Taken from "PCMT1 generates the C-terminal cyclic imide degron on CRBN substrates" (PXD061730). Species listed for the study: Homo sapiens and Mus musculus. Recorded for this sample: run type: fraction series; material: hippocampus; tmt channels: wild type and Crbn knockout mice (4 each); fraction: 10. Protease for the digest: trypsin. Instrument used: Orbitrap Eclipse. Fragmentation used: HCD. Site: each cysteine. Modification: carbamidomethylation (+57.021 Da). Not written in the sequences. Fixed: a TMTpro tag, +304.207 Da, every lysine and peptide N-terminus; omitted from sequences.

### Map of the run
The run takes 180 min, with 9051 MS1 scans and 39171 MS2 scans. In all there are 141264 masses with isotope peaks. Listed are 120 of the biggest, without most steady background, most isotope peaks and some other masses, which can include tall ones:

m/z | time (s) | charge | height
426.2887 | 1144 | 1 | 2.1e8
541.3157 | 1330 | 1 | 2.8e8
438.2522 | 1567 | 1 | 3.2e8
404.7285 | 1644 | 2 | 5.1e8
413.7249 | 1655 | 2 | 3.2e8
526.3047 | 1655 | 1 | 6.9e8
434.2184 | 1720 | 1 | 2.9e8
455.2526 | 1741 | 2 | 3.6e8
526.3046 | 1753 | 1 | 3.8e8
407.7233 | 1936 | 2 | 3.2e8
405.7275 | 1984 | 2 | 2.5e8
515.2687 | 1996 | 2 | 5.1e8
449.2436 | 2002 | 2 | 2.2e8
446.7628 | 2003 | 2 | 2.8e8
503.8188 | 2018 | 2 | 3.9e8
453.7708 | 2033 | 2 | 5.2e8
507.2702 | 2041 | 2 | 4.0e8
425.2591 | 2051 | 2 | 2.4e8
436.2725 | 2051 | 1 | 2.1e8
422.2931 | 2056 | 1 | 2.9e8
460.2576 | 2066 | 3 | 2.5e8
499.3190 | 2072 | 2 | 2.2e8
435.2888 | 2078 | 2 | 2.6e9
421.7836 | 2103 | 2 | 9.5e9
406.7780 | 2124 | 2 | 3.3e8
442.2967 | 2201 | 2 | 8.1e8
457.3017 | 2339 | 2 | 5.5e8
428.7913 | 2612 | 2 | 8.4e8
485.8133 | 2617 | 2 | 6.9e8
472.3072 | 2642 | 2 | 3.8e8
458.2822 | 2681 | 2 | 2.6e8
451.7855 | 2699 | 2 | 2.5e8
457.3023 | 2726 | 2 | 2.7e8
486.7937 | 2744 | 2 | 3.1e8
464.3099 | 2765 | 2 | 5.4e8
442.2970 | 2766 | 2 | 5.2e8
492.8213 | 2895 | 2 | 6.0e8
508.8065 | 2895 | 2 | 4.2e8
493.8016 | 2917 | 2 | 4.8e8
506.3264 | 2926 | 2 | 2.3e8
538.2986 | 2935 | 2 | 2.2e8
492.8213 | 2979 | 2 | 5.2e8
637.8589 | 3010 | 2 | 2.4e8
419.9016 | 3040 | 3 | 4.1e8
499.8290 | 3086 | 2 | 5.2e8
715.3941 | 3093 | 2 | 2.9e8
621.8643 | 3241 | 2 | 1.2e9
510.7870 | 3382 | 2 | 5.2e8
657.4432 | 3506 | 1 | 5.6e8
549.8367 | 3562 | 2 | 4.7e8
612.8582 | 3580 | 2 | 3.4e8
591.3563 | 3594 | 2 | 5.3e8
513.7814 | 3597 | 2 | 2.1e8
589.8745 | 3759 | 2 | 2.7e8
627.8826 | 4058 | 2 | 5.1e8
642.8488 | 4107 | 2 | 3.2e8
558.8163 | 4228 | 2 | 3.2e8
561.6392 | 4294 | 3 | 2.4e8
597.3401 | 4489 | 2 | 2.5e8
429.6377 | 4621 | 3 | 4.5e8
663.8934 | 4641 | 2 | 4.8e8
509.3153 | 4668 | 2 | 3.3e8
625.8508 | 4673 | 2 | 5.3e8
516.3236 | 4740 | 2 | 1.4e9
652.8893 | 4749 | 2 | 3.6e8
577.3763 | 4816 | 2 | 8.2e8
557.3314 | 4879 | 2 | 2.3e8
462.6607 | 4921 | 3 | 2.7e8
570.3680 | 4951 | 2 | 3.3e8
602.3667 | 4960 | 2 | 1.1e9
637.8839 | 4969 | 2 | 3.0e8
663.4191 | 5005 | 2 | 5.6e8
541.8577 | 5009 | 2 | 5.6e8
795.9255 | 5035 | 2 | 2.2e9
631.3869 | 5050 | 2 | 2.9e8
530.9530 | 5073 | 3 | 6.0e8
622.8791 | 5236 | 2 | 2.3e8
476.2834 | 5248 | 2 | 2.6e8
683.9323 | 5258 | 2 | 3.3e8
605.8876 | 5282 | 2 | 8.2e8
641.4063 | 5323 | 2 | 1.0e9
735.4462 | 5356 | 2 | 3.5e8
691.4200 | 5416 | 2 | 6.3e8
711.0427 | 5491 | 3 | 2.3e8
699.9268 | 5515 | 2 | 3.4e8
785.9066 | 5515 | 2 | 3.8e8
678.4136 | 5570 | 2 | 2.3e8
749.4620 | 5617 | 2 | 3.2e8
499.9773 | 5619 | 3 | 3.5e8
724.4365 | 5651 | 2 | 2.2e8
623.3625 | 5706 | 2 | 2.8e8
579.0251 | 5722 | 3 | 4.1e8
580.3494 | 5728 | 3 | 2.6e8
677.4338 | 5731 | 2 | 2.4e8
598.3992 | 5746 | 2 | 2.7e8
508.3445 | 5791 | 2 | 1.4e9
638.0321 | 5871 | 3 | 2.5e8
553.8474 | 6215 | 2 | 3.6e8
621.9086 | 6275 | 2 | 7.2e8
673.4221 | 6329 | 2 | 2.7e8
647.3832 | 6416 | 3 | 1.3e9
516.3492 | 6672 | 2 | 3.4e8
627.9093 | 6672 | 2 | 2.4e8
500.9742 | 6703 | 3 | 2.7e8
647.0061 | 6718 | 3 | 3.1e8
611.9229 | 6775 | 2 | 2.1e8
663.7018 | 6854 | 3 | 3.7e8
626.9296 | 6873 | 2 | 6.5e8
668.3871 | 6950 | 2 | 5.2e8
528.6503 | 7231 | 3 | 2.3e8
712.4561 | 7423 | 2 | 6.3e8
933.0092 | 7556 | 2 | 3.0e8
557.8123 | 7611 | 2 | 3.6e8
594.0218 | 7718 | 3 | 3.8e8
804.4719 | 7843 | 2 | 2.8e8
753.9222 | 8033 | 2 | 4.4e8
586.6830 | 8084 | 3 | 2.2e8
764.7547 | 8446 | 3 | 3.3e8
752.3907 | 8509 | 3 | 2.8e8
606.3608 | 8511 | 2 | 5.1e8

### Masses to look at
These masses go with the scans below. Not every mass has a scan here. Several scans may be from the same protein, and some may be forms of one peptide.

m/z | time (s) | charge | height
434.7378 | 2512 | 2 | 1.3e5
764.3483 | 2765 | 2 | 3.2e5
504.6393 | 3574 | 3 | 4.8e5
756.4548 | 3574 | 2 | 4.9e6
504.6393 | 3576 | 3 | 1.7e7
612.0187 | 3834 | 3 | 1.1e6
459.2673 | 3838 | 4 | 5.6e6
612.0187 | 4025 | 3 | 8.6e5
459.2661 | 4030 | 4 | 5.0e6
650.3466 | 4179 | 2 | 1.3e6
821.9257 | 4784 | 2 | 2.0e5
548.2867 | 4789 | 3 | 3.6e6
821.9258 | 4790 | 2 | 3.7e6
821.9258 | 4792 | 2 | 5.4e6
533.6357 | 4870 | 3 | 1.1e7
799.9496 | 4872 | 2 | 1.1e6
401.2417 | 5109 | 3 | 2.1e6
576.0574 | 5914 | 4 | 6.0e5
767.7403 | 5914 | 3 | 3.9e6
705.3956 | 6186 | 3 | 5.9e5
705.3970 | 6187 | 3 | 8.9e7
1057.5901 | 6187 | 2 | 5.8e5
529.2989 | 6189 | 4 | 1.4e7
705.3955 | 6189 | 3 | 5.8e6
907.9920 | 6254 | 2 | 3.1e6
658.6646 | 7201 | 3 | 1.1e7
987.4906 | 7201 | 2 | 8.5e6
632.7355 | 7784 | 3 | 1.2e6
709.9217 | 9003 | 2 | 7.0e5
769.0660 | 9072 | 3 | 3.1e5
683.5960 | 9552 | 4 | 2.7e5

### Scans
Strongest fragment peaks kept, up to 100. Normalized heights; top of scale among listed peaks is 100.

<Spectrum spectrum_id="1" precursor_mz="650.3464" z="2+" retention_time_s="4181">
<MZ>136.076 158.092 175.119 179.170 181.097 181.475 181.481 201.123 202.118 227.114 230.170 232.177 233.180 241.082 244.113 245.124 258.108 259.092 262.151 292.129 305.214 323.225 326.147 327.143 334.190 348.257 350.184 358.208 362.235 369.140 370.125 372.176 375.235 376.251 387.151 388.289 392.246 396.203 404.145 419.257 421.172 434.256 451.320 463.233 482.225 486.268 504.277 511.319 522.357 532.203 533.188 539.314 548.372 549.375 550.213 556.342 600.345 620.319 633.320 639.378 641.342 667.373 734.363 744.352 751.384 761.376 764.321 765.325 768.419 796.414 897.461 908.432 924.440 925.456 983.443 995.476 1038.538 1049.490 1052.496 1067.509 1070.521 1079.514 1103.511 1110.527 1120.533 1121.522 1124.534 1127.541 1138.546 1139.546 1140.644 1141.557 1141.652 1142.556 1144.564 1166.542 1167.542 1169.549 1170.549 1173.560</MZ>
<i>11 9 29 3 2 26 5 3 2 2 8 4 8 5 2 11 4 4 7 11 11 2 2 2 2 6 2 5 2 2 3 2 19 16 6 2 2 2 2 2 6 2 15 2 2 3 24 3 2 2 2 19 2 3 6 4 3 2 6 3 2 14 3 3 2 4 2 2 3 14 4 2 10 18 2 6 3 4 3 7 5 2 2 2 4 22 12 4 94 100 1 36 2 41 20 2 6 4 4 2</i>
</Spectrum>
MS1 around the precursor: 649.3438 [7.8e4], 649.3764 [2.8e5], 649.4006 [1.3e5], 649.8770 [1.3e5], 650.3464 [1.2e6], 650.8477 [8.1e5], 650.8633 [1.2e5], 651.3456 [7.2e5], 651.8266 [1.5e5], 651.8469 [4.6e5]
Annotation: 136.076 = Imm-Y, 158.092 = y1-NH3, 175.119 = y1, 245.124 = y2-NH3, 262.151 = y2, 305.214 = intact tag, 348.257 = a1, 358.208 = y3-NH3, 369.140 = int QEE-H2O, 372.176 = int EEL, 375.235 = y3, 376.251 = b1, 387.151 = int QEE, 421.172 = int YQE, 486.268 = y4-H2O, 504.277 = y4, 511.319 = a2, 539.314 = b2, 550.213 = int YQEE, 633.320 = y5, 639.378 = a3, 641.342 = prec-H2O++, 667.373 = b3, 744.352 = y6-NH3, 761.376 = y6, 768.419 = a4, 796.414 = b4, 897.461 = a5, 908.432 = b5-NH3, 924.440 = y7, 925.456 = b5, 1038.538 = b6
ID: AYQEELSR
Chance of being right: 0.99
Source protein: TRIO and F-actin-binding protein (Triobp, Q99KW3)

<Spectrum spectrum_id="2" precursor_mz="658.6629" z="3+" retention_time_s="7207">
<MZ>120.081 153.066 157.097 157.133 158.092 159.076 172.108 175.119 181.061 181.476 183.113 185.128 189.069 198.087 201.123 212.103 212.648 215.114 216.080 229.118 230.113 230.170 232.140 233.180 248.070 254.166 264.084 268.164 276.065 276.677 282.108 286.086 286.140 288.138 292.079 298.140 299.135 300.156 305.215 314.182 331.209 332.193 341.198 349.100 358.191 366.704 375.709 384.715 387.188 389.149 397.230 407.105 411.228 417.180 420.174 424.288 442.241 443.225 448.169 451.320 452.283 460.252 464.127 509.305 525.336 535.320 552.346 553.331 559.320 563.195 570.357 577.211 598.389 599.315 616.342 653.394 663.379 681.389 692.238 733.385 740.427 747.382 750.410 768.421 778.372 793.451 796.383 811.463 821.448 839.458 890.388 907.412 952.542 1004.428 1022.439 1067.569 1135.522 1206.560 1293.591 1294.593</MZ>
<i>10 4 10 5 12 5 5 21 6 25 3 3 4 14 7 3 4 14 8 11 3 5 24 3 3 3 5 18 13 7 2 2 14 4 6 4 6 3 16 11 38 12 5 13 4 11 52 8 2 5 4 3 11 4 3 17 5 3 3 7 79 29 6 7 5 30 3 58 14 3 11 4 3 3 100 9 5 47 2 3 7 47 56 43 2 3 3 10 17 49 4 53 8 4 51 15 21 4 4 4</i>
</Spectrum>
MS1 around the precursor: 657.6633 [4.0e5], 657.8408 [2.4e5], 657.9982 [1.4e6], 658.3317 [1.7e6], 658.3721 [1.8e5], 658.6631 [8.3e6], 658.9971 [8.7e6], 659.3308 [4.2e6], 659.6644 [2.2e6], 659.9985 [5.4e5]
Annotation: 120.081 = Imm-F, 157.097 = int GV, 157.133 = int AL-CO, 158.092 = y1-NH3, 159.076 = int SA, 175.119 = y1, 185.128 = int AL, 189.069 = int MG, 201.123 = int LD-CO, 212.103 = int TQ-H2O, 215.114 = y2-NH3, 229.118 = int LD, 230.113 = int TQ, 232.140 = y2, 248.070 = int DC-CO, 264.084 = int CM-CO, 276.065 = int DC, 286.140 = int GVE, 288.138 = int MGV, 292.079 = int CM, 300.156 = int ALD, 305.215 = intact tag, 314.182 = y3-NH3, 331.209 = y3, 349.100 = int CMG, 387.188 = int SALD, 389.149 = int LDC, 407.105 = int DCM, 417.180 = int MGVE, 424.288 = a1, 442.241 = y4-H2O, 443.225 = y4-NH3, 448.169 = int CMGV, 452.283 = b1, 460.252 = y4, 464.127 = int DCMG, 525.336 = a2, 535.320 = b2-H2O, 553.331 = b2, 559.320 = y5, 599.315 = y6-NH3, 616.342 = y6, 653.394 = a3, 663.379 = b3-H2O, 681.389 = b3, 740.427 = a4, 747.382 = y7, 750.410 = b4-H2O, 768.421 = b4, 811.463 = a5, 821.448 = b5-H2O, 839.458 = b5, 890.388 = y8-NH3, 907.412 = y8, 952.542 = b6, 1004.428 = y9-H2O, 1022.439 = y9, 1067.569 = b7, 1135.522 = y10, 1206.560 = y11, 1293.591 = y12, 1294.593 = y12 iso1
ID: FTQSALDCMGVEVGR
Chance of being right: 0.99
Source protein: Dynactin subunit 1 (Dctn1, O08788)

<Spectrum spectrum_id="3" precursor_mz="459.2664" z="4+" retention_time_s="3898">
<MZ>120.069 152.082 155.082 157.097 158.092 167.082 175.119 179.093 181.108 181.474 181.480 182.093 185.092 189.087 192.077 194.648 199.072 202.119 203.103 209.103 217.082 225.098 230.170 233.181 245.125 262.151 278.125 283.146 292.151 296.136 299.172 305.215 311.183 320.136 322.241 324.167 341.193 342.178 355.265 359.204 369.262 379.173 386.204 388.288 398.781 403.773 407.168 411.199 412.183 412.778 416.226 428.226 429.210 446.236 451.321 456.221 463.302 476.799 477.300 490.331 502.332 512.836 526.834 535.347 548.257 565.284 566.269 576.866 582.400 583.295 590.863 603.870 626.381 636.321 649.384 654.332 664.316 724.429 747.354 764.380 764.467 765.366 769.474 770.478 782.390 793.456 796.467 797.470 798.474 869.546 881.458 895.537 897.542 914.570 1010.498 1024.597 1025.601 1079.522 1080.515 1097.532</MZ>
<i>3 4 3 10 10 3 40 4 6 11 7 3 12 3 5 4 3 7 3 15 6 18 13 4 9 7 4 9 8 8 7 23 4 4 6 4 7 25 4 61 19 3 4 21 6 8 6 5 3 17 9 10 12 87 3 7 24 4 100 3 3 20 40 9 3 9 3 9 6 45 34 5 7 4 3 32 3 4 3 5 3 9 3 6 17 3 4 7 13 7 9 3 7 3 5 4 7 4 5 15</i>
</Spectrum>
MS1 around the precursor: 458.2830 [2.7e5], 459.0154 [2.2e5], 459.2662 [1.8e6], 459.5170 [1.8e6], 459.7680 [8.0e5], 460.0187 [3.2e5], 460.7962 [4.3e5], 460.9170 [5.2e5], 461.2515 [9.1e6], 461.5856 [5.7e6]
Annotation: 157.097 = int SP-CO, 158.092 = y1-NH3, 167.082 = int SP-H2O, 175.119 = y1, 181.108 = int AH-CO, 185.092 = int SP, 189.087 = int SE-CO, 199.072 = int SE-H2O, 209.103 = int AH, 217.082 = int SE, 225.098 = int HS, 245.125 = y2-NH3, 262.151 = y2, 278.125 = int AHS-H2O, 283.146 = y5-H2O++, 292.151 = y5++, 296.136 = int AHS, 299.172 = int VQA, 305.215 = intact tag, 341.193 = y3-H2O, 342.178 = y3-NH3, 359.204 = y3, 369.262 = b1++, 403.773 = b2-H2O++, 412.778 = b2++, 428.226 = y4-H2O, 429.210 = y4-NH3, 446.236 = y4, 477.300 = b3++, 526.834 = b4++, 565.284 = y5-H2O, 566.269 = y5-NH3, 583.295 = y5, 590.863 = b5++, 626.381 = b6++, 636.321 = y6-H2O, 654.332 = y6, 764.380 = y7-H2O, 765.366 = y7-NH3, 782.390 = y7, 881.458 = y8, 1010.498 = y9, 1079.522 = y10-H2O, 1080.515 = y10-NH3, 1097.532 = y10
ID: KSEVQAHSPSR
Chance of being right: 0.99
Source protein: Microtubule-associated protein 2 (Map2, P20357)

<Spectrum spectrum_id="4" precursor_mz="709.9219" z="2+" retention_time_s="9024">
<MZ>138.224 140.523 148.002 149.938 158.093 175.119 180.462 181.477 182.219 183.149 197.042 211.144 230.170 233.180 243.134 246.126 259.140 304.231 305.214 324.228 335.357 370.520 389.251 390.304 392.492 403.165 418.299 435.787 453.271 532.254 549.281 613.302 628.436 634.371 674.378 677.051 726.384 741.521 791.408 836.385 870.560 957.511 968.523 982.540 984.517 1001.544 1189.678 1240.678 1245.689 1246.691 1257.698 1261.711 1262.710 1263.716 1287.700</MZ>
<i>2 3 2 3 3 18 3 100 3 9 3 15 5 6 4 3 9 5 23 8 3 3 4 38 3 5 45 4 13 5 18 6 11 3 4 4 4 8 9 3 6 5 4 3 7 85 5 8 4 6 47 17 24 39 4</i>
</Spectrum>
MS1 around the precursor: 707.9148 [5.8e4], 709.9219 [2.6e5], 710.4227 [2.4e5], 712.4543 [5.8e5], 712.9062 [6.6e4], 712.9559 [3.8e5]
Annotation: 158.093 = y1-NH3, 175.119 = y1, 259.140 = y2-NH3, 305.214 = intact tag, 324.228 = int PLL, 389.251 = y3, 390.304 = a1, 403.165 = int LEC, 418.299 = b1, 453.271 = int PLLE, 532.254 = y4-NH3, 549.281 = y4, 613.302 = int PLLEC, 628.436 = b3, 726.384 = int PLLECL, 741.521 = b4, 791.408 = y6, 870.560 = b5, 984.517 = y8-NH3, 1001.544 = y8
ID: IPLLECLTR
Chance of being right: 0.99
Source protein: RB1-inducible coiled-coil protein 1 (Rb1cc1, Q9ESK9)

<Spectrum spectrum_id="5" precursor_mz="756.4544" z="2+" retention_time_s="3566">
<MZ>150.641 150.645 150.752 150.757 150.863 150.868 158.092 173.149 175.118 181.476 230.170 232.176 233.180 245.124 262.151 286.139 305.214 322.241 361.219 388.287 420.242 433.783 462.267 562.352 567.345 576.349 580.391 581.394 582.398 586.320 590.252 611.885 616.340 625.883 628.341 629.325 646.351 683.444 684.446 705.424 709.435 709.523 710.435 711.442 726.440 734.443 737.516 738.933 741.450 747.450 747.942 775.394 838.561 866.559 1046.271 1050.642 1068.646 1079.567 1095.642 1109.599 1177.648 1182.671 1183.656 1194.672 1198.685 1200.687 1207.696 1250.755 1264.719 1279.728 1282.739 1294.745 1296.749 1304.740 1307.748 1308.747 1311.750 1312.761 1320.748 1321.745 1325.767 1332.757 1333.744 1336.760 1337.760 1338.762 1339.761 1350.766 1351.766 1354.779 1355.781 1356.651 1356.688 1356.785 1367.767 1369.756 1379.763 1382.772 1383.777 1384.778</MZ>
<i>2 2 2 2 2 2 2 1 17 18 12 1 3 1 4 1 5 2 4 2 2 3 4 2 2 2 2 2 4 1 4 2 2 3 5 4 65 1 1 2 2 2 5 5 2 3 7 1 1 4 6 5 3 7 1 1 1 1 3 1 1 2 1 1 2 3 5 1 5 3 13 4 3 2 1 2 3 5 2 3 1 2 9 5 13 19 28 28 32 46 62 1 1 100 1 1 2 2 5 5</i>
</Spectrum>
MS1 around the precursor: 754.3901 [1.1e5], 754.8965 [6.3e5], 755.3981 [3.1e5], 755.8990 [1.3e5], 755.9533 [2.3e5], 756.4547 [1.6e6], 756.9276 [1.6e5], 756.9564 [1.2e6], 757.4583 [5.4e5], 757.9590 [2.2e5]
Annotation: 158.092 = y1-NH3, 175.118 = y1, 245.124 = y2-NH3, 262.151 = y2, 286.139 = int PST, 305.214 = intact tag, 361.219 = y3, 462.267 = y4, 567.345 = b5-H2O++, 576.349 = b5++, 625.883 = b6++, 628.341 = y6-H2O, 629.325 = y6-NH3, 646.351 = y6, 709.523 = a1, 737.516 = b1, 747.450 = prec-H2O++, 747.942 = prec-NH3++, 775.394 = y7, 838.561 = a2, 866.559 = b2, 1050.642 = b4, 1250.755 = b6
ID: KEPSTVSR
Chance of being right: 0.99
Source protein: Microtubule-associated protein 2 (Map2, P20357)

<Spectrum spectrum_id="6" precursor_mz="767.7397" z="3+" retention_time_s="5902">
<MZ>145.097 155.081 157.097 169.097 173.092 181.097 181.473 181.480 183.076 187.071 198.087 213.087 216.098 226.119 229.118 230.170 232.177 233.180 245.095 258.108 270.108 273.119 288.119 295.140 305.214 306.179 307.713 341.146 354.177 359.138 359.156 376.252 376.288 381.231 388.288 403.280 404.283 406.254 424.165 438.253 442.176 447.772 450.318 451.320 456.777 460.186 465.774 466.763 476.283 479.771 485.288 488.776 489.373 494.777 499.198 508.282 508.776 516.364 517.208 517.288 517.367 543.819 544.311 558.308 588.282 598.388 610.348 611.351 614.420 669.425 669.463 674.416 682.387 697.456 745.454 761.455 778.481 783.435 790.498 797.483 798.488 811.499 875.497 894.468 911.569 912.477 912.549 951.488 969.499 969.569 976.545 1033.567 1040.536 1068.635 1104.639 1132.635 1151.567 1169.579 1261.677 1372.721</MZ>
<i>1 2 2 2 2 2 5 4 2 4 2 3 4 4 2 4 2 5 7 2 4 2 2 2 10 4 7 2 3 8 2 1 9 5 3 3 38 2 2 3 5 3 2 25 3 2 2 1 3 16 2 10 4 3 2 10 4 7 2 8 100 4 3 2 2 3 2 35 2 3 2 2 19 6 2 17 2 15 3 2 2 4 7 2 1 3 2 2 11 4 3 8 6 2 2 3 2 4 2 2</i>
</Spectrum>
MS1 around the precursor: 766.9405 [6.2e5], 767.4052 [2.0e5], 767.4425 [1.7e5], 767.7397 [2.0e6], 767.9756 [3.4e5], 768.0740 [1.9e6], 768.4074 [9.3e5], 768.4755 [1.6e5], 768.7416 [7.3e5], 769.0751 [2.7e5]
Annotation: 145.097 = int TA-CO, 155.081 = int TA-H2O, 157.097 = int GV, 173.092 = int TA, 187.071 = int GE, 198.087 = int NT-H2O, 216.098 = int NT, 229.118 = int VE, 245.095 = int PM(ox), 258.108 = int EAG, 270.108 = int GET-H2O, 273.119 = int NTG, 288.119 = int GET, 305.214 = intact tag, 306.179 = y2++, 359.138 = int PM(ox)N, 359.156 = int AGET, 376.288 = a1, 404.283 = b1, 451.320 = y1, 460.186 = int PM(ox)NT, 489.373 = a2, 517.208 = int PM(ox)NTG, 517.367 = b2, 611.351 = y2, 614.420 = b3, 682.387 = y3, 697.456 = b4-CH4SO, 761.455 = b4, 783.435 = y4, 811.499 = b5-CH4SO, 875.497 = b5, 894.468 = y5-H2O, 912.477 = y5, 912.549 = b6-CH4SO, 951.488 = y6-H2O, 969.499 = y6, 969.569 = b7-CH4SO, 976.545 = b6, 1033.567 = b7, 1040.536 = y7, 1068.635 = b8-CH4SO, 1104.639 = a8, 1132.635 = b8, 1151.567 = y8-H2O, 1169.579 = y8, 1261.677 = b9, 1372.721 = b11-NH3
ID: VLPM(ox)NTGVEAGETACK
Chance of being right: 0.99
Source protein: Ornithine aminotransferase, mitochondrial (Oat, P29758)

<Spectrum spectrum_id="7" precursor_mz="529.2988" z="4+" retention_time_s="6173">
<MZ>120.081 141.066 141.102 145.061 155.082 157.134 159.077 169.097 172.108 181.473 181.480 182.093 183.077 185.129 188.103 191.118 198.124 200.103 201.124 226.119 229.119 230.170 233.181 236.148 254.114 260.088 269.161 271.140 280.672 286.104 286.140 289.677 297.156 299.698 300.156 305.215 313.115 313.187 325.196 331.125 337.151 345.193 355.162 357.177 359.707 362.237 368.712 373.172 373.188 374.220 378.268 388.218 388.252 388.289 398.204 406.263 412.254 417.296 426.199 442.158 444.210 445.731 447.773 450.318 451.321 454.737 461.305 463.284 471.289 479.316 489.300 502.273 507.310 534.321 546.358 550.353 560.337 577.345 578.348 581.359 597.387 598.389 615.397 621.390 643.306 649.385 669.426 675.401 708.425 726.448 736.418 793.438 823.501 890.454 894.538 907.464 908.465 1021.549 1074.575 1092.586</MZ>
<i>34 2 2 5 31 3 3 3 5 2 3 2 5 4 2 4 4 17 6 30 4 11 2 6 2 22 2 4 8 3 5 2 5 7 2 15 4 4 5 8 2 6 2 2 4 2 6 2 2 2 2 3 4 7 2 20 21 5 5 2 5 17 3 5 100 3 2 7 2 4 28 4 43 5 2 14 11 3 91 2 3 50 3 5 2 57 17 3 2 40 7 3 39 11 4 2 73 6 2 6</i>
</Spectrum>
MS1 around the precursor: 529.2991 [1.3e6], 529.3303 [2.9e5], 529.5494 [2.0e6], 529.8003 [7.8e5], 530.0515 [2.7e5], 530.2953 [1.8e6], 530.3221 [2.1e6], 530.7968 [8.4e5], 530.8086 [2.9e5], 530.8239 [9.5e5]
Annotation: 120.081 = Imm-F, 141.066 = int AS-H2O, 141.102 = int AP-CO, 145.061 = int SG, 155.082 = int PG, 157.134 = int LA-CO, 159.077 = int AS, 169.097 = int AP, 172.108 = int AQ-CO, 185.129 = int LA, 200.103 = int AQ, 201.124 = int DL-CO, 226.119 = int APG, 229.119 = int DL, 260.088 = int SGD, 271.140 = int AQA, 286.140 = int GDL, 297.156 = int QAP, 299.698 = y2++, 300.156 = int DLA, 305.215 = intact tag, 313.187 = int LAQ, 331.125 = int ASGD, 357.177 = int GDLA, 373.172 = int SGDL, 373.188 = int PGAF, 378.268 = a1, 406.263 = b1, 412.254 = y5++, 447.773 = y6++, 451.321 = y1, 479.316 = a2, 489.300 = b2-H2O, 507.310 = b2, 550.353 = a3, 560.337 = b3-H2O, 578.348 = b3, 581.359 = y2-NH3, 598.389 = y2, 621.390 = a4, 649.385 = b4, 669.426 = y3, 708.425 = a5, 726.448 = y4, 736.418 = b5, 793.438 = b6, 823.501 = y5, 890.454 = b7-H2O, 894.538 = y6, 908.465 = b7, 1021.549 = b8, 1074.575 = b9-H2O, 1092.586 = b9
ID: TTAASGDLAQAPGAFK
Chance of being right: 0.99
Source protein: Microtubule-associated protein 2 (Map2, P20357)

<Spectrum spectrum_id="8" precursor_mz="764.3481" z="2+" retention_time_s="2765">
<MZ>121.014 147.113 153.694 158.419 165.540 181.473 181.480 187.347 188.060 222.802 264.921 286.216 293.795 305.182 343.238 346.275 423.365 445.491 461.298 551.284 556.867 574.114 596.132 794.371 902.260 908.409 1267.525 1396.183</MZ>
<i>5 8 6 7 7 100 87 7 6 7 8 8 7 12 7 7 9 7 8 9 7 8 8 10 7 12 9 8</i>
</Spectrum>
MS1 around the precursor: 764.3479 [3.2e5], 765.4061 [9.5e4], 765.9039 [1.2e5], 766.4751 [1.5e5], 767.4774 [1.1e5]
Annotation: none
ID: no peptide assigned

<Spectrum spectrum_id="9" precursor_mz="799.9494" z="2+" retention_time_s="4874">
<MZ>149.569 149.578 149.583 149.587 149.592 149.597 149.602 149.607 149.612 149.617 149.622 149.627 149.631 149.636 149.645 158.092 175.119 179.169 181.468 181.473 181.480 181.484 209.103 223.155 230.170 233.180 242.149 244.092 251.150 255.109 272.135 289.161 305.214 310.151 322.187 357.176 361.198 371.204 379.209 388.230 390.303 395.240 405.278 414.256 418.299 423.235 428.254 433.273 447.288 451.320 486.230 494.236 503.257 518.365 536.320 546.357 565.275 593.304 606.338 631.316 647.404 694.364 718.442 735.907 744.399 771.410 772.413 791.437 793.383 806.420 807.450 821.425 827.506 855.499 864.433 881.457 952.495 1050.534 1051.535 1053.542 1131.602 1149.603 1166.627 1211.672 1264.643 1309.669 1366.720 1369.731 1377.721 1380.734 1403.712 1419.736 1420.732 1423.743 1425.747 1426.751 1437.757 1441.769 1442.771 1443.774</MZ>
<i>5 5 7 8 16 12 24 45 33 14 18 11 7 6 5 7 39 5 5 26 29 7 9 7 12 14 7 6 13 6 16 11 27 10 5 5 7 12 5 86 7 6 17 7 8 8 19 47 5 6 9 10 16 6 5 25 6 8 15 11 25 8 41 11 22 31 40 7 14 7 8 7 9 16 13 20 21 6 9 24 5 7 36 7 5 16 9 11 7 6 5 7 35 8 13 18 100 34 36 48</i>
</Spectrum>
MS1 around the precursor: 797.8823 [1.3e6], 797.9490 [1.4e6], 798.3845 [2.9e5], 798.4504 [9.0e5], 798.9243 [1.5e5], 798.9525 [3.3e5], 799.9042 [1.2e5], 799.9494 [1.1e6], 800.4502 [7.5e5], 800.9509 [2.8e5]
Annotation: 158.092 = y1-NH3, 175.119 = y1, 272.135 = y2-NH3, 289.161 = y2, 305.214 = intact tag, 310.151 = int TAH, 322.187 = int AHL, 357.176 = int LQD, 371.204 = y3-NH3, 379.209 = int HLQ, 388.230 = y3, 405.278 = a1, 423.235 = int LTAH, 428.254 = b5++, 433.273 = b1, 486.230 = y4-NH3, 494.236 = int HLQD, 503.257 = y4, 518.365 = a2, 546.357 = b2, 606.338 = b8++, 631.316 = y5, 647.404 = b3, 718.442 = b4, 744.399 = y6, 791.437 = prec-NH3++, 827.506 = a5, 855.499 = b5, 864.433 = y7-NH3, 881.457 = y7, 952.495 = y8, 1053.542 = y9, 1149.603 = y10-NH3, 1166.627 = y10, 1211.672 = b8
ID: QLTAHLQDVNR
Chance of being right: 0.99
Source protein: Dynactin subunit 1 (Dctn1, O08788)

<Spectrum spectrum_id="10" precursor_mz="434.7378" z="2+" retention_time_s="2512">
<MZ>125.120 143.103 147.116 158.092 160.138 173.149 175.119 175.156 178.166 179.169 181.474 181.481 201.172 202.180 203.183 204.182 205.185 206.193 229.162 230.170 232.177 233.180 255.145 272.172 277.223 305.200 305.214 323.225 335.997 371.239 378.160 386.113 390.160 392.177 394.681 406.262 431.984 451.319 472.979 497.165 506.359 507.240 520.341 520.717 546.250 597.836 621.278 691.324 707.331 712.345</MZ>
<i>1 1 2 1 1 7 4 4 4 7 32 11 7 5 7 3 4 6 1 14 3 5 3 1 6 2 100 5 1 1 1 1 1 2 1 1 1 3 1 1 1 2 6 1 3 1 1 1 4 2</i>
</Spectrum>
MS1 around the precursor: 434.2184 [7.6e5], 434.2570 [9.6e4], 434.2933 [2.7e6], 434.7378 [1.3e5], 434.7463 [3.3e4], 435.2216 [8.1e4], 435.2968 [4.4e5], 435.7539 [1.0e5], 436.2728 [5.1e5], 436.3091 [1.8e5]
Annotation: none
ID: no peptide assigned

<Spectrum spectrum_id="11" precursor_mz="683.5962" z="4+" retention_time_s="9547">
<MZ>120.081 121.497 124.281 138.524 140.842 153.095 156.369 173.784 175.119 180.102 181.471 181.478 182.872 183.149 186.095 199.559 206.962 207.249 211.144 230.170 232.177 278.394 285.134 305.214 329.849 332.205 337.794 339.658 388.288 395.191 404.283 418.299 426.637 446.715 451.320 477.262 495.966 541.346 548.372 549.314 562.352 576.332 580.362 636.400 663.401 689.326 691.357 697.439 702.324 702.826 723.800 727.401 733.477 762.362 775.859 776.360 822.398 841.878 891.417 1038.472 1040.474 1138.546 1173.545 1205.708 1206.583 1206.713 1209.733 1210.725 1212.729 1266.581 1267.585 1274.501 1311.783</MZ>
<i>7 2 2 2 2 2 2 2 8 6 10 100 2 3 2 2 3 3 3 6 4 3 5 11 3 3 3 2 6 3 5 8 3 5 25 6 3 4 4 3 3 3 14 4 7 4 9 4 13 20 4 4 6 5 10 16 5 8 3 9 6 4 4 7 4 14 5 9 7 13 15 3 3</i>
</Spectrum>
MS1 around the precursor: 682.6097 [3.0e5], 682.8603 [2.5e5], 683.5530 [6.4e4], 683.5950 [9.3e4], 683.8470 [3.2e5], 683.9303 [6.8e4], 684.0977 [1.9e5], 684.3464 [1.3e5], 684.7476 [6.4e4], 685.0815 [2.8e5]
Annotation: 120.081 = Imm-F, 305.214 = intact tag, 451.320 = y1, 477.262 = b2, 562.352 = y2-H2O, 576.332 = b3, 580.362 = y2, 663.401 = y3-CH4SO, 691.357 = b4, 702.324 = b10++, 702.826 = b10++ iso1, 727.401 = y3, 775.859 = b11++, 776.360 = b11++ iso1, 822.398 = b5, 891.417 = b6-H2O, 1038.472 = b7, 1266.581 = b9, 1267.585 = b9 iso1
ID: GDVDMSEVEHFMPILM(ox)EK
Chance of being right: 0.90
Not ruled out: GDVDMSEVEHFM(ox)PILMEK [0.05]
Source protein: AP-1 complex subunit mu-1 (Ap1m1, P35585)

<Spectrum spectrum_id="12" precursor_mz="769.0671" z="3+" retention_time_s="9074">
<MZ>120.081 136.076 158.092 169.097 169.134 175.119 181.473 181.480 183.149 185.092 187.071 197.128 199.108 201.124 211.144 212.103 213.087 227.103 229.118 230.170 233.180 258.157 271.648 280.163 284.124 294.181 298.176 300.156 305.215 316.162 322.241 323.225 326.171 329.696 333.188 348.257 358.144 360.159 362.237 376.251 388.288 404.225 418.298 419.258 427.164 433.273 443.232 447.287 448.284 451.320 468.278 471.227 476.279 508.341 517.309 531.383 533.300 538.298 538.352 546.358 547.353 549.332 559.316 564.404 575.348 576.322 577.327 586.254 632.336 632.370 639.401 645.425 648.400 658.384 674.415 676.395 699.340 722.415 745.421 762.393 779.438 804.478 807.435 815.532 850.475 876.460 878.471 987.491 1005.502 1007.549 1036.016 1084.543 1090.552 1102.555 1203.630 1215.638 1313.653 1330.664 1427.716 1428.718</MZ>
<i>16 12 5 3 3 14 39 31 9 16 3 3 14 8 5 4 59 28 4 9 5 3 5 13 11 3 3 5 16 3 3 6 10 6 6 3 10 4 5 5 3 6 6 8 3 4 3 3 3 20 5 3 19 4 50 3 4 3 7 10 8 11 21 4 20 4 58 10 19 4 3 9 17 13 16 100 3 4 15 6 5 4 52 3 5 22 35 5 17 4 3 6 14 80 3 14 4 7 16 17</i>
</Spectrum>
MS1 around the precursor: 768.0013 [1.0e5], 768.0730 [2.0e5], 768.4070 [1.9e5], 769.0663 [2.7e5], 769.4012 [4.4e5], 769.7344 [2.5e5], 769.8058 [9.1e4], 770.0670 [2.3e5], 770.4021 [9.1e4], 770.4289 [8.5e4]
Annotation: 158.092 = y1-NH3, 169.097 = int AP, 175.119 = y1, 183.149 = int LP-CO, 185.092 = int PD-CO, 199.108 = int PE-CO, 201.124 = int TV, 211.144 = int LP, 213.087 = int PD, 227.103 = int PE, 229.118 = int DL, 258.157 = y2-H2O, 284.124 = int APD, 300.156 = int DLA, 305.215 = intact tag, 316.162 = y3-NH3, 326.171 = int PDL, 333.188 = y3, 358.144 = int PEM, 360.159 = int MLD, 404.225 = y4, 419.258 = b1, 448.284 = a2, 471.227 = int LPEM, 476.279 = b2, 517.309 = y5, 549.332 = a3, 559.316 = b3-H2O, 577.327 = b3, 586.254 = int PEMLD, 632.336 = y6, 648.400 = a4, 658.384 = b4-H2O, 676.395 = b4, 699.340 = int PEMLDL, 745.421 = y7, 779.438 = a5, 807.435 = b5, 850.475 = a6, 876.460 = y8, 878.471 = b6, 987.491 = y9-H2O, 1005.502 = y9, 1084.543 = y10-H2O, 1090.552 = b8, 1102.555 = y10, 1203.630 = b9, 1215.638 = y11, 1330.664 = y12, 1427.716 = y13, 1428.718 = y13 iso1
ID: NGTVMAPDLPEMLDLAGTR
Chance of being right: 0.99
Source protein: Microtubule-associated protein 2 (Map2, P20357)

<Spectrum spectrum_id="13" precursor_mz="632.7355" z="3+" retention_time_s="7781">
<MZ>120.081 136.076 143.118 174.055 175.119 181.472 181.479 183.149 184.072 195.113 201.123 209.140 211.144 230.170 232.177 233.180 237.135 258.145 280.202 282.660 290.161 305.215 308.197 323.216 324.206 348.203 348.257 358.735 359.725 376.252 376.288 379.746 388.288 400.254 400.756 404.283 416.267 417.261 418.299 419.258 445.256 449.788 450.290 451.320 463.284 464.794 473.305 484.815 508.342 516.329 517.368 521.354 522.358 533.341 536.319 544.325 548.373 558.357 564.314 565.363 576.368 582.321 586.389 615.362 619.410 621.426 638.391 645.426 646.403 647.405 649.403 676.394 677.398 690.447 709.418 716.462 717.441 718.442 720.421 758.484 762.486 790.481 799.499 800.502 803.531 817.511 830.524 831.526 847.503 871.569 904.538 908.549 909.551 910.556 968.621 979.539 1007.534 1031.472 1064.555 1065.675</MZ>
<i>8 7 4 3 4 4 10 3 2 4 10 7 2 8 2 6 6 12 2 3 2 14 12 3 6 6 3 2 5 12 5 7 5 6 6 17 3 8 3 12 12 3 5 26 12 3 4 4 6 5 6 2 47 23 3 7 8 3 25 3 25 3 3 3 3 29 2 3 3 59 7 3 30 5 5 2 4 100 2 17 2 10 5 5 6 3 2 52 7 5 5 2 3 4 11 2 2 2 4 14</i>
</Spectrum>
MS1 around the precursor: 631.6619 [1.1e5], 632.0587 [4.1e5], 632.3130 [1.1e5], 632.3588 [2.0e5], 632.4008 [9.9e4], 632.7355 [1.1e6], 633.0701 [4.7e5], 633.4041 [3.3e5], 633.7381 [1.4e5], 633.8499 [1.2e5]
Annotation: 183.149 = int LP-CO, 195.113 = int PP, 201.123 = int SL, 209.140 = int HV-CO, 211.144 = int LP, 237.135 = int HV, 305.215 = intact tag, 308.197 = int LPP, 348.203 = int PLH, 348.257 = a1, 376.252 = b1, 379.746 = y4++, 445.256 = int PPLH, 451.320 = y1, 463.284 = b2, 484.815 = y6++, 522.358 = y2, 533.341 = y7++, 544.325 = int PPLHV, 548.373 = a3, 558.357 = b3-H2O, 576.368 = b3, 615.362 = int PPLHVA, 619.410 = a4, 621.426 = y3, 638.391 = b10++, 647.405 = b4, 690.447 = a5, 718.442 = b5, 758.484 = y4, 803.531 = a6, 831.526 = b6, 871.569 = y5, 968.621 = y6, 1065.675 = y7
ID: ASLAALPPLHVAK
Chance of being right: 0.99
Source protein: Dynactin subunit 1 (Dctn1, O08788)

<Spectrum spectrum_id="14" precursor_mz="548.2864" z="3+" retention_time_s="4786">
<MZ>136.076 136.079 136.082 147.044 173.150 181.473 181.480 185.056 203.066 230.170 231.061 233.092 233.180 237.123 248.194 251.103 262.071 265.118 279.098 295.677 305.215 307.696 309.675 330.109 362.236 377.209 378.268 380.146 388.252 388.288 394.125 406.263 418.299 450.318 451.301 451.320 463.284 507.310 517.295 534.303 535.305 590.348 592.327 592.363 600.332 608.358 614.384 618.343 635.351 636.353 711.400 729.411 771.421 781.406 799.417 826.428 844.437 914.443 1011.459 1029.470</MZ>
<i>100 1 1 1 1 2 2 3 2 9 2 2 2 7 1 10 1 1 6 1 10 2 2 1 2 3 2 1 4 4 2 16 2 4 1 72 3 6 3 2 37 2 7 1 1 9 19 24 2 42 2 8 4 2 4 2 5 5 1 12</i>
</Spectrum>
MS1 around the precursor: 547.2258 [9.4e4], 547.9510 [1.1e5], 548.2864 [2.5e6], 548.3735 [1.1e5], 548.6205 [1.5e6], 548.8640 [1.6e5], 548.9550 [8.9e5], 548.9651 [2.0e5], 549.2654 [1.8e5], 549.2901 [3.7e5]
Annotation: 136.076 = Imm-Y, 203.066 = int DD-CO, 231.061 = int DD, 237.123 = int TY-CO, 251.103 = int YD-CO, 265.118 = int TY, 279.098 = int YD, 305.215 = intact tag, 307.696 = y2++, 378.268 = a1, 380.146 = int TYD, 394.125 = int YDD, 406.263 = b1, 451.320 = y1, 507.310 = a2, 517.295 = b2-H2O, 535.305 = b2, 608.358 = a3, 614.384 = y2, 618.343 = b3-H2O, 636.353 = b3, 711.400 = y3-H2O, 729.411 = y3, 771.421 = a4, 781.406 = b4-H2O, 799.417 = b4, 826.428 = y4-H2O, 844.437 = y4, 914.443 = b5, 1011.459 = b6-H2O, 1029.470 = b6
ID: TETYDDYK
Chance of being right: 0.99
Source protein: Microtubule-associated protein 2 (Map2, P20357)

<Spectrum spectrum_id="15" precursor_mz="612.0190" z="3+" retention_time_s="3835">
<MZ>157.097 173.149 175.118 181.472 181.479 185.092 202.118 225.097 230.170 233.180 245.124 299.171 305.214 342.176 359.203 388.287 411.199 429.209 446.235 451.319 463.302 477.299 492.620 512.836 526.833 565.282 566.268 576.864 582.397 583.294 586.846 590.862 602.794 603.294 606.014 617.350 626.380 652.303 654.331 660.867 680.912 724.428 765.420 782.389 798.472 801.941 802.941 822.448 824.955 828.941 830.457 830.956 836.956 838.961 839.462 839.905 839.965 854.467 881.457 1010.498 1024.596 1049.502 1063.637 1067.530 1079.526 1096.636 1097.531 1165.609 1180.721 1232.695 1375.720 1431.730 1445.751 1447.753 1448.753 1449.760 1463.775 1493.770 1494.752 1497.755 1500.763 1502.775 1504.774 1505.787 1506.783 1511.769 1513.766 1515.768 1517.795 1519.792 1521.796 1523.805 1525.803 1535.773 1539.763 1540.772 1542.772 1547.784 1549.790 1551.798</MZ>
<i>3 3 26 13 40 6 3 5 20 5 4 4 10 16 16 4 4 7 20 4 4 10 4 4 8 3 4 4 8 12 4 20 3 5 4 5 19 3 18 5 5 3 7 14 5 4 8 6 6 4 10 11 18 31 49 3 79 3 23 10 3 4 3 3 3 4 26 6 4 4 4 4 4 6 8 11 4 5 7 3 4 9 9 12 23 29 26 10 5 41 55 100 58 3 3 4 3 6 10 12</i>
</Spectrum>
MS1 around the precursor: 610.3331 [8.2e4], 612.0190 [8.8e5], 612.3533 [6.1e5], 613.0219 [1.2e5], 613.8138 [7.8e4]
Same neutral mass as scan 3, in a different charge state. The peaks in common include that scan's y3, y4, y5, y6, y7, y8, y9 and y10.
Annotation: 175.118 = y1, 245.124 = y2-NH3, 299.171 = int VQA, 305.214 = intact tag, 342.176 = y3-NH3, 359.203 = y3, 429.209 = y4-NH3, 446.235 = y4, 477.299 = b3++, 526.833 = b4++, 565.282 = y5-H2O, 566.268 = y5-NH3, 583.294 = y5, 590.862 = b5++, 606.014 = prec-H2O+++, 626.380 = b6++, 654.331 = y6, 782.389 = y7, 881.457 = y8, 1010.498 = y9, 1079.526 = y10-H2O, 1097.531 = y10, 1180.721 = b5
ID: KSEVQAHSPSR
Chance of being right: 0.99
Source protein: Microtubule-associated protein 2 (Map2, P20357)

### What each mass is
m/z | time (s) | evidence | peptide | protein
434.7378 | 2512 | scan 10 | unlabelled | -
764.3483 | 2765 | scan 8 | unlabelled | -
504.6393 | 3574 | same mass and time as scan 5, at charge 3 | KEPSTVSR | Map2
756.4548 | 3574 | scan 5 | KEPSTVSR | Map2
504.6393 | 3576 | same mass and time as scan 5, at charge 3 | KEPSTVSR | Map2
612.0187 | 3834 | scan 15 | KSEVQAHSPSR | Map2
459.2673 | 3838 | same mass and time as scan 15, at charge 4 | KSEVQAHSPSR | Map2
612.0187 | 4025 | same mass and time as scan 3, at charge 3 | KSEVQAHSPSR | Map2
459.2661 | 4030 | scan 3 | KSEVQAHSPSR | Map2
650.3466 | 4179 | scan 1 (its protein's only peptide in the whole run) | AYQEELSR | Triobp (rests on one peptide)
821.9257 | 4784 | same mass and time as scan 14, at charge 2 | TETYDDYK | Map2
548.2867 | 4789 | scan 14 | TETYDDYK | Map2
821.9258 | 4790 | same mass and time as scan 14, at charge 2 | TETYDDYK | Map2
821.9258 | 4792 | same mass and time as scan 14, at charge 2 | TETYDDYK | Map2
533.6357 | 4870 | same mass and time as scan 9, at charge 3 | QLTAHLQDVNR | Dctn1
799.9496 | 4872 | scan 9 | QLTAHLQDVNR | Dctn1
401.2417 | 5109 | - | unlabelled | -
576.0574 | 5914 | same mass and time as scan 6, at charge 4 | VLPM(ox)NTGVEAGETACK | Oat
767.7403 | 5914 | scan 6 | VLPM(ox)NTGVEAGETACK | Oat
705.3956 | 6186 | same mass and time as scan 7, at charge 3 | TTAASGDLAQAPGAFK | Map2
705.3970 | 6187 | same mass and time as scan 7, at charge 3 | TTAASGDLAQAPGAFK | Map2
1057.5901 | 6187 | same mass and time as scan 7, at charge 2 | TTAASGDLAQAPGAFK | Map2
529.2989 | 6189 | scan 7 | TTAASGDLAQAPGAFK | Map2
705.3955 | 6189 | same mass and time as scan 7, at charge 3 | TTAASGDLAQAPGAFK | Map2
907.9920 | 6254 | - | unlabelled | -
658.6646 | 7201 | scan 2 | FTQSALDCMGVEVGR | Dctn1
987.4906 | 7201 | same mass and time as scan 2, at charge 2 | FTQSALDCMGVEVGR | Dctn1
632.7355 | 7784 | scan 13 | ASLAALPPLHVAK | Dctn1
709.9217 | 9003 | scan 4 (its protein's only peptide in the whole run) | IPLLECLTR | Rb1cc1 (rests on one peptide)
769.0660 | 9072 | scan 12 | NGTVMAPDLPEMLDLAGTR | Map2
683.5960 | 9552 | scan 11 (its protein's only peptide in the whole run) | GDVDMSEVEHFMPILM(ox)EK (site uncertain) | Ap1m1 (rests on one peptide)

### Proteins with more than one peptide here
- Scans 2, 9 and 13: 3 peptides of Dynactin subunit 1 (Dctn1, O08788). These scans cover residues 522-532, 752-766 and 1121-1133 of its 1281 residues.
- Scans 3, 5, 7, 12, 14 and 15: 5 peptides of Microtubule-associated protein 2 (Map2, P20357). These scans cover residues 800-818, 1371-1378, 1453-1460, 1478-1488 and 1511-1526 of its 1828 residues.